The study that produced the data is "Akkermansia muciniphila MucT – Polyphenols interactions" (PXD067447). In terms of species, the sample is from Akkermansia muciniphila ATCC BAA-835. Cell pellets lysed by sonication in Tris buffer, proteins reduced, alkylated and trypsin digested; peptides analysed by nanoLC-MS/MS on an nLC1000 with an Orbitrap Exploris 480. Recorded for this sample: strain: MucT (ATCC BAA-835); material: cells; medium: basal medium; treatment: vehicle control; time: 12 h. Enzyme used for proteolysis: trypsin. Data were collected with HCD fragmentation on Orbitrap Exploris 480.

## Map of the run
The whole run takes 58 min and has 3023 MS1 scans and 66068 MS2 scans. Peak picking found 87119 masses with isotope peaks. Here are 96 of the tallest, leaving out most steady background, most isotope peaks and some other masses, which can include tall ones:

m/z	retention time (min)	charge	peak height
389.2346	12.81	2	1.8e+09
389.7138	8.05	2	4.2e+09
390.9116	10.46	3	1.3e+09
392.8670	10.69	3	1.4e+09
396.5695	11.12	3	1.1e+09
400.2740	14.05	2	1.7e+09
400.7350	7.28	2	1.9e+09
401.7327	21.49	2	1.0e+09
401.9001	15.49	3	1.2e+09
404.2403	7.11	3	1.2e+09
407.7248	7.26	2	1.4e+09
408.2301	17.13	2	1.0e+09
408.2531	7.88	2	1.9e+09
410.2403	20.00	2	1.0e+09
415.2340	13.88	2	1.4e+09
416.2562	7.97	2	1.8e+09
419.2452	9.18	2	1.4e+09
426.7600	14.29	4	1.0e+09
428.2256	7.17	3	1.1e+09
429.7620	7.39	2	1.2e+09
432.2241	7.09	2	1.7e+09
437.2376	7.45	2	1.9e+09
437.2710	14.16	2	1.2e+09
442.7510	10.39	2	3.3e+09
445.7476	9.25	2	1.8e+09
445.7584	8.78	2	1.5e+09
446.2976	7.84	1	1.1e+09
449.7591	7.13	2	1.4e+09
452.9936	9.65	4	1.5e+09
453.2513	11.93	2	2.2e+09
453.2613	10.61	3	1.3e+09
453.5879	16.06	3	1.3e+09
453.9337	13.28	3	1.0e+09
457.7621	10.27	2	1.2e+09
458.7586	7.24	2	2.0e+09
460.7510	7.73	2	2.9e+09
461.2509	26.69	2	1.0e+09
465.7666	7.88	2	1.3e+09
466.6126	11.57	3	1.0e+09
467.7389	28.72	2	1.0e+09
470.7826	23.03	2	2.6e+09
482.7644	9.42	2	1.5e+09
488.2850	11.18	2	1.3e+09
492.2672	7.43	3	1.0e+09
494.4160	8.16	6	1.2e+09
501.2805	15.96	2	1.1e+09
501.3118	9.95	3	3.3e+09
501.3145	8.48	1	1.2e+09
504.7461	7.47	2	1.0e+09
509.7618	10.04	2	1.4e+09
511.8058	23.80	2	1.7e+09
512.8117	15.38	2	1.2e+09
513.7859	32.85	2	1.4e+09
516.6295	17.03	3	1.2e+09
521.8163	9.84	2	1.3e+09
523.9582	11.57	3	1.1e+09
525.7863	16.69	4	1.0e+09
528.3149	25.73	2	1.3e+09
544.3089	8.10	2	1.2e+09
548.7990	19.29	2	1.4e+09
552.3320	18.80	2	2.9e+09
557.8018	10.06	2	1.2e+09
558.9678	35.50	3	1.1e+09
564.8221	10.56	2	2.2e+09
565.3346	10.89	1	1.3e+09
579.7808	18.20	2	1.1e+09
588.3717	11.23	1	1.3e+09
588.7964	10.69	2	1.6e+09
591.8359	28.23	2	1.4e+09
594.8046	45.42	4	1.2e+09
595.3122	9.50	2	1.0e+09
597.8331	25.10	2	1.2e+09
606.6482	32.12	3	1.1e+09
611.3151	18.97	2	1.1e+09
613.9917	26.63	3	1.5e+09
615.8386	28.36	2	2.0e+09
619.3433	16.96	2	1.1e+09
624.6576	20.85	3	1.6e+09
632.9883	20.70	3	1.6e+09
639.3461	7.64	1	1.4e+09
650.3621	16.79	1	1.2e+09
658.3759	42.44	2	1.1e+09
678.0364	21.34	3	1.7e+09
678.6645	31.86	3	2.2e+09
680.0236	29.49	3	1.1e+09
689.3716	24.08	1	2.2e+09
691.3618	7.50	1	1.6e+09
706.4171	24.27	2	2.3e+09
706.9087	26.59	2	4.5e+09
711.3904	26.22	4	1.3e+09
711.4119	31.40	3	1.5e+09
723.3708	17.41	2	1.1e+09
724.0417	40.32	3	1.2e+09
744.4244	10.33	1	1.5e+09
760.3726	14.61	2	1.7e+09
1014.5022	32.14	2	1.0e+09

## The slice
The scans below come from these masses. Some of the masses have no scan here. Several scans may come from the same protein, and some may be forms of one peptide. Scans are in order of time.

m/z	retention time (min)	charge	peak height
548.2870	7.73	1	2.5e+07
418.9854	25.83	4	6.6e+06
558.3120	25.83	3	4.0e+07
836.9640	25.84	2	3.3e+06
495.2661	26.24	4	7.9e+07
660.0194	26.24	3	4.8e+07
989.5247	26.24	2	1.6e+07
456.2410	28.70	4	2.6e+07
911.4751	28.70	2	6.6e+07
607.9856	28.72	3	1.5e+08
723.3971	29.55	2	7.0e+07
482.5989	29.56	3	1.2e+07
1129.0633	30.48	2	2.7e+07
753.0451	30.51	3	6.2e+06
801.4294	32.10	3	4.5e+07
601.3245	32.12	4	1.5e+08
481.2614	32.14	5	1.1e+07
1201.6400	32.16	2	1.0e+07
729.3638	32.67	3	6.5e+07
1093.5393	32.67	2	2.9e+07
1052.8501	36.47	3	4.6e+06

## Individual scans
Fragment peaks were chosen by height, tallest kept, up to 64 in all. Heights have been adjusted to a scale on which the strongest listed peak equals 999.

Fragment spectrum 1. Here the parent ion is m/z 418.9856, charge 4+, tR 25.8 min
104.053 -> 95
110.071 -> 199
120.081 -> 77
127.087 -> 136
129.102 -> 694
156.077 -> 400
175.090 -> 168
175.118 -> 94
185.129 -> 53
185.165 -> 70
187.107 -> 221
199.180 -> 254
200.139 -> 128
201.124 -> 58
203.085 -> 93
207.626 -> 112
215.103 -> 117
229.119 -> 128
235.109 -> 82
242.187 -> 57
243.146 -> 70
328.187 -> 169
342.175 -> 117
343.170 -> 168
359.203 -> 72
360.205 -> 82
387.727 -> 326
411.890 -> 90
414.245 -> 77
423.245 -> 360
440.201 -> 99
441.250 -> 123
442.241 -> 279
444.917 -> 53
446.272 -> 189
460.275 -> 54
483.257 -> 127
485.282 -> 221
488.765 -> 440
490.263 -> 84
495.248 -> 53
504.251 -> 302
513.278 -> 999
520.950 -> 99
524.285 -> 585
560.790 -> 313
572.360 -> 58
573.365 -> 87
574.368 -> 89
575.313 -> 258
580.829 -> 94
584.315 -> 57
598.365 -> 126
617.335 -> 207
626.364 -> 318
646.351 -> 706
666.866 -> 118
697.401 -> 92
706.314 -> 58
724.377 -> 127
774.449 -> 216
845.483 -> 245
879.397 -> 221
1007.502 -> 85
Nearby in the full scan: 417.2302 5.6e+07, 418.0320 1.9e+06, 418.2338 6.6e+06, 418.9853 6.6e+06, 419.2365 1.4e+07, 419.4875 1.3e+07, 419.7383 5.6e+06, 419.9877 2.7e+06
What each peak is: y1 (175.118), y4 (446.272), y5 (575.313), y6 (646.351), y7 (774.449), y7²⁺ (387.727), y8 (845.483), y8²⁺ (423.245), y9²⁺ (488.765), y10²⁺ (524.285), y11²⁺ (580.829), b3 (343.170), b4 (442.241), b5 (513.278), b6 (626.364), b7 (697.401), y8-H2O²⁺ (414.245), a5 (485.282), a6 (598.365), internal AM-CO (175.090), internal AL (185.129), internal DV-CO (187.107), internal AK (200.139), internal AM (203.085), internal DV (215.103), M immonium (104.053)
Candidate peptides:
* ARDVALAMAKAEGLTR (confidence 0.99)

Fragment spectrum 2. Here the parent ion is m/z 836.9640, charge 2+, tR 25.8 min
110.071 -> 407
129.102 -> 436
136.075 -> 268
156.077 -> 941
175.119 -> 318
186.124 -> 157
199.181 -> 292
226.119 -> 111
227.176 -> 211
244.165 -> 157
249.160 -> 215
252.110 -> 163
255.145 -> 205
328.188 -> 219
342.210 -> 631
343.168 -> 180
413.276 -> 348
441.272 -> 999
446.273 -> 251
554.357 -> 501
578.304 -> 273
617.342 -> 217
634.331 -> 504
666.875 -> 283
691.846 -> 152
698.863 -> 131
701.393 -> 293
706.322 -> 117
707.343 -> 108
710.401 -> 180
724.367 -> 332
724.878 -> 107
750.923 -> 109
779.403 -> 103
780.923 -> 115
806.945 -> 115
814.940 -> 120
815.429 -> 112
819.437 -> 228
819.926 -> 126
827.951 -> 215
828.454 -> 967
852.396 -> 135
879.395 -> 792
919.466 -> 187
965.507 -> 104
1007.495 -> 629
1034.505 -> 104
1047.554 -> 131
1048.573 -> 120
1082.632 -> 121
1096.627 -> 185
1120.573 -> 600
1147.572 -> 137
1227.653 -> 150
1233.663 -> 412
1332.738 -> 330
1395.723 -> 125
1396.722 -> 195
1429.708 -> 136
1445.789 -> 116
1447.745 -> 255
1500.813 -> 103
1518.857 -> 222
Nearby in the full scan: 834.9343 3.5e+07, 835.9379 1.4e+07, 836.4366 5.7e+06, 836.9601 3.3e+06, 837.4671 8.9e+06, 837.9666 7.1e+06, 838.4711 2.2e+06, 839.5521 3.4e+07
Same neutral mass as scan 1, in a different charge state and at about the same time. Recurring here: that scan's b3, y1 and y4.
What each peak is: y1 (175.119), y4 (446.273), y10 (1047.554), y14 (1445.789), b3 (343.168), b8 (828.454), b12 (1227.653), b13-NH3²⁺ (634.331), p-H2O²⁺ (827.951)
Candidate peptides:
* ARDVALAMAKAEGLTR (confidence 0.90)

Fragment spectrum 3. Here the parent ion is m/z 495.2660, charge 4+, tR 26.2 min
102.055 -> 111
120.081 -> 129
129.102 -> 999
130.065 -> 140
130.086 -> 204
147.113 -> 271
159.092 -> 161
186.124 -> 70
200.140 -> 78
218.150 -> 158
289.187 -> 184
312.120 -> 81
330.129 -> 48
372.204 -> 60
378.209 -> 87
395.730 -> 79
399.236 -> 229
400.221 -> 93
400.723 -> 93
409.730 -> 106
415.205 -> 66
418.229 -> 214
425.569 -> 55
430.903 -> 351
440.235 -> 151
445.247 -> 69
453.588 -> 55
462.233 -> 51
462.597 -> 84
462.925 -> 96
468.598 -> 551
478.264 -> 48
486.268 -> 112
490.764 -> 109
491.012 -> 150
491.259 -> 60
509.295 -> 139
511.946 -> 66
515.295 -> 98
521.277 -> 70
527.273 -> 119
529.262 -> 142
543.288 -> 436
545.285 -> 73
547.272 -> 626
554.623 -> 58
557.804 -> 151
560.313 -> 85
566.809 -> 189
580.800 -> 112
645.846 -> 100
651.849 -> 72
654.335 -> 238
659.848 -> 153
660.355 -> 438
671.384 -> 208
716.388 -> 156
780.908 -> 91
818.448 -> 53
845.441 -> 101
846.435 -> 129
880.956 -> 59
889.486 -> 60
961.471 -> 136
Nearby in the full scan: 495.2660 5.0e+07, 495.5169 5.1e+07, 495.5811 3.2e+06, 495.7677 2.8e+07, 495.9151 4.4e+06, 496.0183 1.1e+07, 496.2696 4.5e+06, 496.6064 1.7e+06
What each peak is: y1 (147.113), y2 (218.150), y3 (289.187), y4 (418.229), y5 (547.272), y6 (660.355), y7 (846.435), y8 (961.471), y9²⁺ (545.285), y10²⁺ (580.800), y11²⁺ (654.335), y14³⁺ (527.273), b3 (399.236), b4 (486.268), b5 (543.288), b6 (671.384), b7 (818.448), b7²⁺ (409.730), b8 (889.486), b8²⁺ (445.247), b9²⁺ (509.295), b10²⁺ (566.809), b10³⁺ (378.209), b11²⁺ (659.848), b11³⁺ (440.235), b12²⁺ (716.388), b13²⁺ (780.908), b14²⁺ (845.441), b15²⁺ (880.956), y1-H2O (129.102), y1-NH3 (130.086), y2-H2O (200.140), y4-H2O (400.221), y5-H2O (529.262), y7-NH3²⁺ (415.205), b7-H2O²⁺ (400.723), b10-H2O²⁺ (557.804), a5 (515.295), p-H2O⁴⁺ (490.764), p-NH3⁴⁺ (491.012), internal GK (186.124), internal EEA-H2O (312.120), internal EEA (330.129), internal FAKD (462.233), E immonium (102.055), F immonium (120.081), W immonium (159.092), p-NH3⁴⁺ iso1 (491.259)
Candidate peptides:
* RIESGKFAKDWLEEAAK (confidence 0.99)

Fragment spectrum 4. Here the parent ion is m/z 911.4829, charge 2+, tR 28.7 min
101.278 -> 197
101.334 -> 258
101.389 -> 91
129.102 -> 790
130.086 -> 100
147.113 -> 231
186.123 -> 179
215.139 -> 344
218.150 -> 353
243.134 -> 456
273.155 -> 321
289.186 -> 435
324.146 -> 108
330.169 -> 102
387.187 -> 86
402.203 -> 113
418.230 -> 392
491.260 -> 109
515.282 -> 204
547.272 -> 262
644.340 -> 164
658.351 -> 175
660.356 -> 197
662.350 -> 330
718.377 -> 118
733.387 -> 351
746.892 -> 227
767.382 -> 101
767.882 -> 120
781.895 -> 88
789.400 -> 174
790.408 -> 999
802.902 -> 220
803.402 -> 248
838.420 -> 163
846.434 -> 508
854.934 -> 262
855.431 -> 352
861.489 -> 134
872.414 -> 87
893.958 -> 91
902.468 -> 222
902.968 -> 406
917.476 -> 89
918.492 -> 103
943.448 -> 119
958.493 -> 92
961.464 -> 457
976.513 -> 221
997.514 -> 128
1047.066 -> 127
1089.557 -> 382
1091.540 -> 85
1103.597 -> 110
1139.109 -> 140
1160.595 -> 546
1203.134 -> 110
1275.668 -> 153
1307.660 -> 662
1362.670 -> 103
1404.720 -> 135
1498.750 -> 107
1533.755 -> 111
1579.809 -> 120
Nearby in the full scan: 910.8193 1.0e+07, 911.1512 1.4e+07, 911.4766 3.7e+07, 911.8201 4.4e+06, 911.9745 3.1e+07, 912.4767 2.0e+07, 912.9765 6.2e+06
Relative to scan 3, the neutral mass is about 156.08 Da lighter. Recurring here: scan 3's y1, y2, y3, y4, y5, y6, y7 and y8. Moved by the same mass, divided by the ion's charge: scan 3's b7 to 662.350 (b6 here), b8 to 733.387 (b7 here), b14²⁺ to 767.382 (b13²⁺ here), b15²⁺ to 802.902 (b14²⁺ here).
What each peak is: y1 (147.113), y2 (218.150), y3 (289.186), y4 (418.230), y5 (547.272), y6 (660.356), y7 (846.434), y8 (961.464), y9 (1089.557), y10 (1160.595), y11 (1307.660), y12²⁺ (718.377), y13²⁺ (746.892), y14 (1579.809), y14²⁺ (790.408), y15²⁺ (854.934), b2 (243.134), b3 (330.169), b4 (387.187), b5 (515.282), b6 (662.350), b7 (733.387), b8 (861.489), b9 (976.513), b11 (1275.668), b12 (1404.720), b13 (1533.755), b13²⁺ (767.382), b14²⁺ (802.902), b15²⁺ (838.420), y1-H2O (129.102), y1-NH3 (130.086), y8-H2O (943.448), y14-NH3²⁺ (781.895), b6-H2O (644.340), b9-H2O (958.493), a2 (215.139), p-H2O²⁺ (902.468), p-NH3²⁺ (902.968), internal GK (186.123), internal SGK (273.155), b13²⁺ iso1 (767.882), b14²⁺ iso1 (803.402), y15²⁺ iso1 (855.431)
Candidate peptides:
* IESGKFAKDWLEEAAK (confidence 0.90)

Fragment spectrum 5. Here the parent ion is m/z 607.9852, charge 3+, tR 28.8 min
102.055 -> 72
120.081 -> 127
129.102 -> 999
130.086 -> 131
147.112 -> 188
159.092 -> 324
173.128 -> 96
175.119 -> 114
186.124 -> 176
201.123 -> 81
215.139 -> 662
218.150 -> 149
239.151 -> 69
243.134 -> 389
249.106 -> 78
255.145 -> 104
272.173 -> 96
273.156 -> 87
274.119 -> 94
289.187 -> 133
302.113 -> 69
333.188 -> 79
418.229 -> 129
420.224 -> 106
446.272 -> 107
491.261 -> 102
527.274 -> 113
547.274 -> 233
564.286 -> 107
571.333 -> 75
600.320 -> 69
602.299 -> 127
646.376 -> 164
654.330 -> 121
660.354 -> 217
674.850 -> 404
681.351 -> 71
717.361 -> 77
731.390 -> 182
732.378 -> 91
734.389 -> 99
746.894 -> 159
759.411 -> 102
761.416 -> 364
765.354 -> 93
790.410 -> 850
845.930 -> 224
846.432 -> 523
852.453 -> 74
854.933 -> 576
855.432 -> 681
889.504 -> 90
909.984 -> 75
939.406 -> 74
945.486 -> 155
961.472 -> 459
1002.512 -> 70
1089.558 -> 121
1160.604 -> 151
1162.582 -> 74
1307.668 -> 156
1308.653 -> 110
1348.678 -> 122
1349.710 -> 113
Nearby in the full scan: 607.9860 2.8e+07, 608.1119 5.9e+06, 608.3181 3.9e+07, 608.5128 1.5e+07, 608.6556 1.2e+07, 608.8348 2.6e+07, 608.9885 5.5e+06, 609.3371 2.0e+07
The same neutral mass as scan 4, at another charge and at about the same time. Shared peaks include that scan's y7, y8, y9, y10, y11, y13²⁺, y14²⁺ and y15²⁺.
What each peak is: y1 (147.112), y2 (218.150), y3 (289.187), y4 (418.229), y5 (547.274), y6 (660.354), y7 (846.432), y8 (961.472), y9 (1089.558), y10 (1160.604), y11 (1307.668), y11²⁺ (654.330), y13²⁺ (746.894), y14²⁺ (790.410), y14³⁺ (527.274), y15²⁺ (854.933), b2 (243.134), b10 (1162.582), y1-H2O (129.102), y1-NH3 (130.086), y2-NH3 (201.123), y15-H2O²⁺ (845.930), a2 (215.139), p-NH3³⁺ (602.299), internal GK (186.124), internal SGK-H2O (255.145), internal SGK (273.156), internal DW-CO (274.119), internal DW (302.113), internal SGKF (420.224), E immonium (102.055), F immonium (120.081), W immonium (159.092), y15²⁺ iso1 (855.432)
Candidate peptides:
* IESGKFAKDWLEEAAK (confidence 0.99)

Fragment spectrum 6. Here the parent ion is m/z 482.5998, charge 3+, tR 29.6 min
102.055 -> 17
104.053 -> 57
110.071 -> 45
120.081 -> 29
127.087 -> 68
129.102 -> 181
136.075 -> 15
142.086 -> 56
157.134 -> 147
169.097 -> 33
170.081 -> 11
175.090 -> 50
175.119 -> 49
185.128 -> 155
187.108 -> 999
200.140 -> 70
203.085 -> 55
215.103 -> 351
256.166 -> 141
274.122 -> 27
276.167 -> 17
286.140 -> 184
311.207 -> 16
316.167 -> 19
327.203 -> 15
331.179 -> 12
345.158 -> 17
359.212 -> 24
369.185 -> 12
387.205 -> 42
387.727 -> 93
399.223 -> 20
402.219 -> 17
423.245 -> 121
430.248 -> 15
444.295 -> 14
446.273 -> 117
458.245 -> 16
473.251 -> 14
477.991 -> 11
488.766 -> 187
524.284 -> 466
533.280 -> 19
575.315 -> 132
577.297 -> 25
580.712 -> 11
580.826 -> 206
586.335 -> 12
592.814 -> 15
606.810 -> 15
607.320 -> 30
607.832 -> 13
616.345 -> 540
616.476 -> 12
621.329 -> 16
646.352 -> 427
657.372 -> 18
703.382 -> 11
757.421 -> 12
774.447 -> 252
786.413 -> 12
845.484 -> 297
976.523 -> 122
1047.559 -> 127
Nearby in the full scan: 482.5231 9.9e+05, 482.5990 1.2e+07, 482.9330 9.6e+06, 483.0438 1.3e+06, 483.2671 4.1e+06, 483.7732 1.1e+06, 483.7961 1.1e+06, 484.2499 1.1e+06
Compared with scan 1, this peptide measures about 227.14 Da lighter. The peaks in common include that scan's y6, y7, y7²⁺, y8, y8²⁺, y9²⁺, y10²⁺ and y11²⁺. Shifted by that mass: scan 1's b4 to 215.103 (b2 here), b5 to 286.140 (b3 here), b6 to 399.223 (b4 here).
What each peak is: y1 (175.119), y2 (276.167), y4 (446.273), y5 (575.315), y6 (646.352), y7 (774.447), y7²⁺ (387.727), y8 (845.484), y8²⁺ (423.245), y9 (976.523), y9²⁺ (488.766), y10 (1047.559), y10²⁺ (524.284), y11²⁺ (580.826), y12²⁺ (616.345), b2 (215.103), b3 (286.140), b4 (399.223), y7-NH3 (757.421), y12-NH3²⁺ (607.832), y13-NH3²⁺ (657.372), b12-NH3²⁺ (577.297), a2 (187.108), internal AL-CO (157.134), internal AM-CO (175.090), internal AL (185.128), internal AK (200.140), internal AM (203.085), internal ALA (256.166), internal AMA (274.122), internal LAM (316.167), internal MAK (331.179), internal ALAM (387.205), internal AMAK (402.219), E immonium (102.055), M immonium (104.053)
Candidate peptides:
* DVALAMAKAEGLTR (confidence 0.99)

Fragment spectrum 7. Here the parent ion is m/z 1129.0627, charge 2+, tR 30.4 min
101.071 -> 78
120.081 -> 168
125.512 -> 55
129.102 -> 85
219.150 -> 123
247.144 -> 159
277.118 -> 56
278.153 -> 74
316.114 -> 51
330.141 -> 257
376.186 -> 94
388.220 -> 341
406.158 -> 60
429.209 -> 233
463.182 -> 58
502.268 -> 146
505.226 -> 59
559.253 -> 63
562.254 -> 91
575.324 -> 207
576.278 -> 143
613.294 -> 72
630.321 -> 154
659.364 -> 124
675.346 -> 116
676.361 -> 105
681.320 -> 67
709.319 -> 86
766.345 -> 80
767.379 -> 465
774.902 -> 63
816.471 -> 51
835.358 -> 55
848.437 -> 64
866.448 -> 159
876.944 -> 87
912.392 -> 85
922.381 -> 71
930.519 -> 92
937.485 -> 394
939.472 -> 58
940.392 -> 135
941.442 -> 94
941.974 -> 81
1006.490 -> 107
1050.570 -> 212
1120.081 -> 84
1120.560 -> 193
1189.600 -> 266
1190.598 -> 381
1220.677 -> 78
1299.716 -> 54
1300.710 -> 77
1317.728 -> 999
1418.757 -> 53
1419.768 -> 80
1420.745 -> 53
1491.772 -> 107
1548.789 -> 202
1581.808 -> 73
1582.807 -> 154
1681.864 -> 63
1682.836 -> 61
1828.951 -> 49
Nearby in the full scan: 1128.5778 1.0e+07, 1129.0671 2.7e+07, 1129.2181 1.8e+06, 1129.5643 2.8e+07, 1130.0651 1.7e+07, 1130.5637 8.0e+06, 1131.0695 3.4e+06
What each peak is: y4 (388.220), y6 (630.321), y7 (767.379), y8 (866.448), y9 (937.485), y10 (1050.570), y12 (1220.677), y13 (1317.728), y13²⁺ (659.364), y14 (1491.772), y15 (1548.789), y15²⁺ (774.902), y16²⁺ (848.437), y17²⁺ (876.944), b2 (247.144), b3 (376.186), b4 (505.226), b5 (562.254), b6 (709.319), b7 (766.345), b8 (940.392), y1-H2O (129.102), y6-NH3 (613.294), y13-H2O (1299.716), y13-NH3 (1300.710), b8-H2O (922.381), a2 (219.150), a6 (681.320), a8 (912.392), internal FE (277.118), internal EEG (316.114), internal FEE (406.158), internal FEEG (463.182), Q immonium (101.071), F immonium (120.081)
Candidate peptides:
* VFEEGFGC[Propionamide]PGLIAVHQNPSGK (confidence 0.90)

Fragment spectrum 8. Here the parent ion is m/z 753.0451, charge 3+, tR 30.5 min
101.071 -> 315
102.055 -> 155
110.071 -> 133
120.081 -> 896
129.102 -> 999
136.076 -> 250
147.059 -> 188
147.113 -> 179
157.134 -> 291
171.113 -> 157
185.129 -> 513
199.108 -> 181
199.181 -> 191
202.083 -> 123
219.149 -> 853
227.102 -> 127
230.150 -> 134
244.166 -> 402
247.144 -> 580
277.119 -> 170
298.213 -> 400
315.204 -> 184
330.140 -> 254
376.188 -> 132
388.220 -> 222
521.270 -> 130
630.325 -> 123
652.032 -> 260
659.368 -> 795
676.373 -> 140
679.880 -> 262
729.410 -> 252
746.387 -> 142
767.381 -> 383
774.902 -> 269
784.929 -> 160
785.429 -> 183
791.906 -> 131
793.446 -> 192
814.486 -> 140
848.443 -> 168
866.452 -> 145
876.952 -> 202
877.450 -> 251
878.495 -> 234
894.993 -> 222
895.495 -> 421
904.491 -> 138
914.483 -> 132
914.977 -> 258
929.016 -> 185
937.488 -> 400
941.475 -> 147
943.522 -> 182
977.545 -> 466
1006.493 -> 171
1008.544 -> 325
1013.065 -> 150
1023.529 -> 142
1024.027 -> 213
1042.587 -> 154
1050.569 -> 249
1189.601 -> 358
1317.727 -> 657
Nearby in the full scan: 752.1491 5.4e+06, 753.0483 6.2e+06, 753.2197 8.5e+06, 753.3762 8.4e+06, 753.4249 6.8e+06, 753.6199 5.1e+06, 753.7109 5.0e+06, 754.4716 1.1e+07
The same neutral mass as scan 7, at another charge and at about the same time. The peaks in common include that scan's y8, y9, y10, y13, y13²⁺, y15²⁺, y16²⁺ and y17²⁺.
What each peak is: y1 (147.113), y4 (388.220), y6 (630.325), y7 (767.381), y8 (866.452), y9 (937.488), y10 (1050.569), y13 (1317.727), y13²⁺ (659.368), y14²⁺ (746.387), y15²⁺ (774.902), y16²⁺ (848.443), y17²⁺ (876.952), y18²⁺ (941.475), b2 (247.144), b3 (376.188), y1-H2O (129.102), a2 (219.149), internal LIA (298.213), Q immonium (101.071), E immonium (102.055), H immonium (110.071), F immonium (120.081), y17²⁺ iso1 (877.450)
Candidate peptides:
* VFEEGFGC[Propionamide]PGLIAVHQNPSGK (confidence 0.90)

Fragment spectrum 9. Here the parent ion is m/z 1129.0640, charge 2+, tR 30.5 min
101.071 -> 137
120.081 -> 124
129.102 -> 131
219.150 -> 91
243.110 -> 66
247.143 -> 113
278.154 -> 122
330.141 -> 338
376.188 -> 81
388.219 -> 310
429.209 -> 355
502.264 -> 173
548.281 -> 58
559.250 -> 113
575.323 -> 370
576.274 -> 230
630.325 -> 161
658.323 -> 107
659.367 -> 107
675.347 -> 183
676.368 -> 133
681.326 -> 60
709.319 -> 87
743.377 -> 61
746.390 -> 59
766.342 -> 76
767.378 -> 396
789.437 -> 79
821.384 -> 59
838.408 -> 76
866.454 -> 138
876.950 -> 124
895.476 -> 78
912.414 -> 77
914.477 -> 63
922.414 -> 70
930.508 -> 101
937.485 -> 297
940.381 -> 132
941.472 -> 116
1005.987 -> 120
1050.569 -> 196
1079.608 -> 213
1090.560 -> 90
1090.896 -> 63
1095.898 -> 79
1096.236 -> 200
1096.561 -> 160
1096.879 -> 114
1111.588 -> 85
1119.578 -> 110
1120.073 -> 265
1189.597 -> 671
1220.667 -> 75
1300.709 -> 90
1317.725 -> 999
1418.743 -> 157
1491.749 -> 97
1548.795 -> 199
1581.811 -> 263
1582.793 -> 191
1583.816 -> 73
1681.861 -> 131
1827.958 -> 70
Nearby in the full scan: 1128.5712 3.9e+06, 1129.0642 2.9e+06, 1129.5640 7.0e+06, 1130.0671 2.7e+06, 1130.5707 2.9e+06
Same neutral mass as scan 8, in a different charge state and at about the same time. The peaks in common include that scan's y8, y9, y10, y13, y13²⁺, y14²⁺, y17²⁺ and y18²⁺.
What each peak is: y4 (388.219), y5 (502.264), y6 (630.325), y7 (767.378), y8 (866.454), y9 (937.485), y10 (1050.569), y12 (1220.667), y13 (1317.725), y13²⁺ (659.367), y14²⁺ (746.390), y15 (1548.795), y17²⁺ (876.950), y18²⁺ (941.472), y19²⁺ (1005.987), b2 (247.143), b3 (376.188), b6 (709.319), b7 (766.342), b8 (940.381), y1-H2O (129.102), y13-NH3 (1300.709), a2 (219.150), a6 (681.326), internal QN (243.110), Q immonium (101.071), F immonium (120.081)
Candidate peptides:
* VFEEGFGC[Propionamide]PGLIAVHQNPSGK (confidence 0.90)

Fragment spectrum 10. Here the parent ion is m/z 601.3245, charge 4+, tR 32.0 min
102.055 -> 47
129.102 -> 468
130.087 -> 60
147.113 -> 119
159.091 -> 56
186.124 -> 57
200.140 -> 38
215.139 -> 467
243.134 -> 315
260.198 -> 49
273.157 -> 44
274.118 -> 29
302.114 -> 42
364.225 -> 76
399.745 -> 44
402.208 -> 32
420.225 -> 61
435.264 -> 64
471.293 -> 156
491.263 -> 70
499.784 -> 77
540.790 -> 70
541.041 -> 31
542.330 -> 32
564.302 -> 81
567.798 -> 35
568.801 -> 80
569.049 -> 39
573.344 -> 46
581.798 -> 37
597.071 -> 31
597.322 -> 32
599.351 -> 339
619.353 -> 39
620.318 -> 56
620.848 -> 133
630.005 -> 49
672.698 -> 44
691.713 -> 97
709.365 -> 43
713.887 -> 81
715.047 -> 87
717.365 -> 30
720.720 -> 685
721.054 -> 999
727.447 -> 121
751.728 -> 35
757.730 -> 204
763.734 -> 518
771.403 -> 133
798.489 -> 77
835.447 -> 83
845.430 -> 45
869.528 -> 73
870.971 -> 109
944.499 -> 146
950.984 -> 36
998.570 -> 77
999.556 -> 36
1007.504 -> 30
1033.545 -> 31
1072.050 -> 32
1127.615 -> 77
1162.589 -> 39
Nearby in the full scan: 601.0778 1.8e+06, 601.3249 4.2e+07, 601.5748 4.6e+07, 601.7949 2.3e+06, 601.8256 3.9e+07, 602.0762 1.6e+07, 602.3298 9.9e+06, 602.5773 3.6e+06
Compared with scan 4, this peptide measures about 580.32 Da heavier. Shared peaks include that scan's b2 and y1. Moved by the same mass: scan 4's y4 to 998.570 (y10 here), y5 to 1127.615 (y11 here).
What each peak is: y1 (147.113), y2 (260.198), y4 (471.293), y5 (542.330), y6 (599.351), y7 (727.447), y7²⁺ (364.225), y8 (798.489), y8²⁺ (399.745), y9 (869.528), y9²⁺ (435.264), y10 (998.570), y10²⁺ (499.784), y11 (1127.615), y11²⁺ (564.302), y12²⁺ (620.848), y13²⁺ (713.887), y14²⁺ (771.403), y15²⁺ (835.447), y16²⁺ (870.971), y17²⁺ (944.499), y17³⁺ (630.005), y18³⁺ (672.698), y19³⁺ (691.713), y20³⁺ (720.720), y20⁴⁺ (540.790), y21³⁺ (763.734), b2 (243.134), b10 (1162.589), b10²⁺ (581.798), b20²⁺ (1072.050), y1-H2O (129.102), y1-NH3 (130.087), y18-H2O²⁺ (999.556), a2 (215.139), p-NH3⁴⁺ (597.071), internal GK (186.124), internal AK (200.140), internal SGK (273.157), internal DW-CO (274.118), internal DW (302.114), internal SGKF (420.225), E immonium (102.055), W immonium (159.091), y20⁴⁺ iso1 (541.041), p-NH3⁴⁺ iso1 (597.322), y20³⁺ iso1 (721.054)
Candidate peptides:
* IESGKFAKDWLEEAAKGAPNLK (confidence 0.99)

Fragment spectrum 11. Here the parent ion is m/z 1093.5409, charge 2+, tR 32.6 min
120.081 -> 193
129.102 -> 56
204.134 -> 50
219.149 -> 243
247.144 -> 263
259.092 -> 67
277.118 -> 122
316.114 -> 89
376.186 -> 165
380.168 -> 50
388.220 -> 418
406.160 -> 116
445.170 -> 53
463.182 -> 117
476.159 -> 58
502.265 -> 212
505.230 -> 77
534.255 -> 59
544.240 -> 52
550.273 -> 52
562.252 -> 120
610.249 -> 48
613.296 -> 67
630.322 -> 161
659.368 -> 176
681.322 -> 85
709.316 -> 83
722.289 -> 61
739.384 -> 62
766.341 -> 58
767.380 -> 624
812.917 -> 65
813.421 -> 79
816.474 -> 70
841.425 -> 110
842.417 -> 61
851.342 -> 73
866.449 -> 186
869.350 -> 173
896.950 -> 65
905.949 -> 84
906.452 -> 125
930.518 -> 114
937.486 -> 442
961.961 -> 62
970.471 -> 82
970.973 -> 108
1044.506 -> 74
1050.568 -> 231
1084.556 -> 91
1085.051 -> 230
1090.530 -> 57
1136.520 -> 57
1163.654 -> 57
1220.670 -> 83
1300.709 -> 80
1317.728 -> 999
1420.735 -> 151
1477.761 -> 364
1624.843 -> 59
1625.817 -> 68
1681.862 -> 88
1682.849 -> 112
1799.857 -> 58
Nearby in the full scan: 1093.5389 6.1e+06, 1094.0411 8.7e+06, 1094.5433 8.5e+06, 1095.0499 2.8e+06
Compared with scan 7, this peptide measures about 71.04 Da lighter. Shared peaks include that scan's y6, y7, y8, y9, y10, y12, y13 and y13²⁺. Shifted by that mass, divided by the ion's charge: scan 7's b8 to 869.350, y14 to 1420.735, y15 to 1477.761, y15²⁺ to 739.384, y16²⁺ to 812.917.
What each peak is: y2 (204.134), y4 (388.220), y5 (502.265), y6 (630.322), y7 (767.380), y8 (866.449), y9 (937.486), y10 (1050.568), y11 (1163.654), y12 (1220.670), y13 (1317.728), y13²⁺ (659.368), y14 (1420.735), y15 (1477.761), y15²⁺ (739.384), y16²⁺ (812.917), y17 (1681.862), y17²⁺ (841.425), y18²⁺ (905.949), y19²⁺ (970.471), b2 (247.144), b3 (376.186), b4 (505.230), b5 (562.252), b6 (709.316), b7 (766.341), b8 (869.350), y1-H2O (129.102), y6-NH3 (613.296), y13-NH3 (1300.709), y18-H2O²⁺ (896.950), y19-NH3²⁺ (961.961), b5-H2O (544.240), b8-H2O (851.342), a2 (219.149), a5 (534.255), a6 (681.322), internal EE (259.092), internal FE (277.118), internal EEG (316.114), internal HQN (380.168), internal FEE (406.160), internal FEEG (463.182), F immonium (120.081), y16²⁺ iso1 (813.421), y18²⁺ iso1 (906.452), y19²⁺ iso1 (970.973)
Candidate peptides:
* VFEEGFGCPGLIAVHQNPSGK (confidence 0.99)

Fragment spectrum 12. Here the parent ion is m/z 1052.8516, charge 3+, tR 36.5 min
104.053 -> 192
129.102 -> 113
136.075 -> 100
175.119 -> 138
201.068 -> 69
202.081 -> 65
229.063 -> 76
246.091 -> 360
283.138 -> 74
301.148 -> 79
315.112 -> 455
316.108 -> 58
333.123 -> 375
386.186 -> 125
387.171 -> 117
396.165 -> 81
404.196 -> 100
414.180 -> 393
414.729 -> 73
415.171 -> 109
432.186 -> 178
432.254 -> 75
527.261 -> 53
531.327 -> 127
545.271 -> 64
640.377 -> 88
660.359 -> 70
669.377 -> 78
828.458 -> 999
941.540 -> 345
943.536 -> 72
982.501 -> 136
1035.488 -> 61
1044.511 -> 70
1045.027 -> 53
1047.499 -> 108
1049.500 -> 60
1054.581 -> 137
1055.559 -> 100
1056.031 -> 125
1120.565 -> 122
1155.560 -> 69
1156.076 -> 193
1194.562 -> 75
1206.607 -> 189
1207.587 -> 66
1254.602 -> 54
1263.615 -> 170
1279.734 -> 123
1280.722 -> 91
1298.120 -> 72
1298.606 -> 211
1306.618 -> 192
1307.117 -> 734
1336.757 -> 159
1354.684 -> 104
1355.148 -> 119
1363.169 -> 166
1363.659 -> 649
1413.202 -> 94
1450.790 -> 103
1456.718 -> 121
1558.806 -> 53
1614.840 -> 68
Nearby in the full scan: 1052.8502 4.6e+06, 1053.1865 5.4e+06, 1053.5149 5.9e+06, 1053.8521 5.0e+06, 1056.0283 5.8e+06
What each peak is: y1 (175.119), y3 (432.254), y4 (531.327), y5 (660.359), y7 (828.458), y7²⁺ (414.729), y8 (941.540), y11 (1279.734), y11²⁺ (640.377), y12 (1336.757), y13 (1450.790), y20²⁺ (1155.560), y23²⁺ (1306.618), y24²⁺ (1363.169), b2 (246.091), b3 (333.123), b4 (432.186), b5 (545.271), b11 (1194.562), y22-NH3²⁺ (1254.602), y23-NH3²⁺ (1298.120), y24-NH3²⁺ (1354.684), b2-NH3 (229.063), b3-H2O (315.112), b4-H2O (414.180), b4-NH3 (415.171), b5-H2O (527.261), a4 (404.196), internal NS (202.081), internal GPQ (283.138), internal NSV (301.148), M immonium (104.053), Y immonium (136.075)
Candidate peptides:
* MNSVISNTAEFGEYYNGPQILPAEVKER (confidence 0.99)

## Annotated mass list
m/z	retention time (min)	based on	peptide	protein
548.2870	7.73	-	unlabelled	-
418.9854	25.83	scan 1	ARDVALAMAKAEGLTR	ilvC
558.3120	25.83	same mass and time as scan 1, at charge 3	ARDVALAMAKAEGLTR	ilvC
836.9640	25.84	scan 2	ARDVALAMAKAEGLTR	ilvC
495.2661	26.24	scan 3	RIESGKFAKDWLEEAAK	ilvC
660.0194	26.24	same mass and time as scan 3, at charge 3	RIESGKFAKDWLEEAAK	ilvC
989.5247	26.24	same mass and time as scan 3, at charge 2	RIESGKFAKDWLEEAAK	ilvC
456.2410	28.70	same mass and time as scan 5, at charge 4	IESGKFAKDWLEEAAK	ilvC
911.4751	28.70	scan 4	IESGKFAKDWLEEAAK	ilvC
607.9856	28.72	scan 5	IESGKFAKDWLEEAAK	ilvC
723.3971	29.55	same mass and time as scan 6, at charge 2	DVALAMAKAEGLTR	ilvC
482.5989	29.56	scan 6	DVALAMAKAEGLTR	ilvC
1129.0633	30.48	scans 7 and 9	VFEEGFGC[Propionamide]PGLIAVHQNPSGK	ilvC
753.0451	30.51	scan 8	VFEEGFGC[Propionamide]PGLIAVHQNPSGK	ilvC
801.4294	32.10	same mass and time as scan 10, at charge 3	IESGKFAKDWLEEAAKGAPNLK	ilvC
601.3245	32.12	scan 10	IESGKFAKDWLEEAAKGAPNLK	ilvC
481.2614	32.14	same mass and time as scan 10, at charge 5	IESGKFAKDWLEEAAKGAPNLK	ilvC
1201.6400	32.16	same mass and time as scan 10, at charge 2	IESGKFAKDWLEEAAKGAPNLK	ilvC
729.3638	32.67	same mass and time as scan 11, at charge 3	VFEEGFGCPGLIAVHQNPSGK	ilvC
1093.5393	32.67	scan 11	VFEEGFGCPGLIAVHQNPSGK	ilvC
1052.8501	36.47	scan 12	MNSVISNTAEFGEYYNGPQILPAEVKER	ilvC

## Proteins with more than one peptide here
- Scans 1, 2, 3, 4, 5, 6, 7, 8, 9, 10, 11 and 12: 7 peptides of Ketol-acid reductoisomerase (NADP(+)) (ilvC, B2URB8). These scans cover residues 138-174, 245-272 and 279-301 of its 326 residues.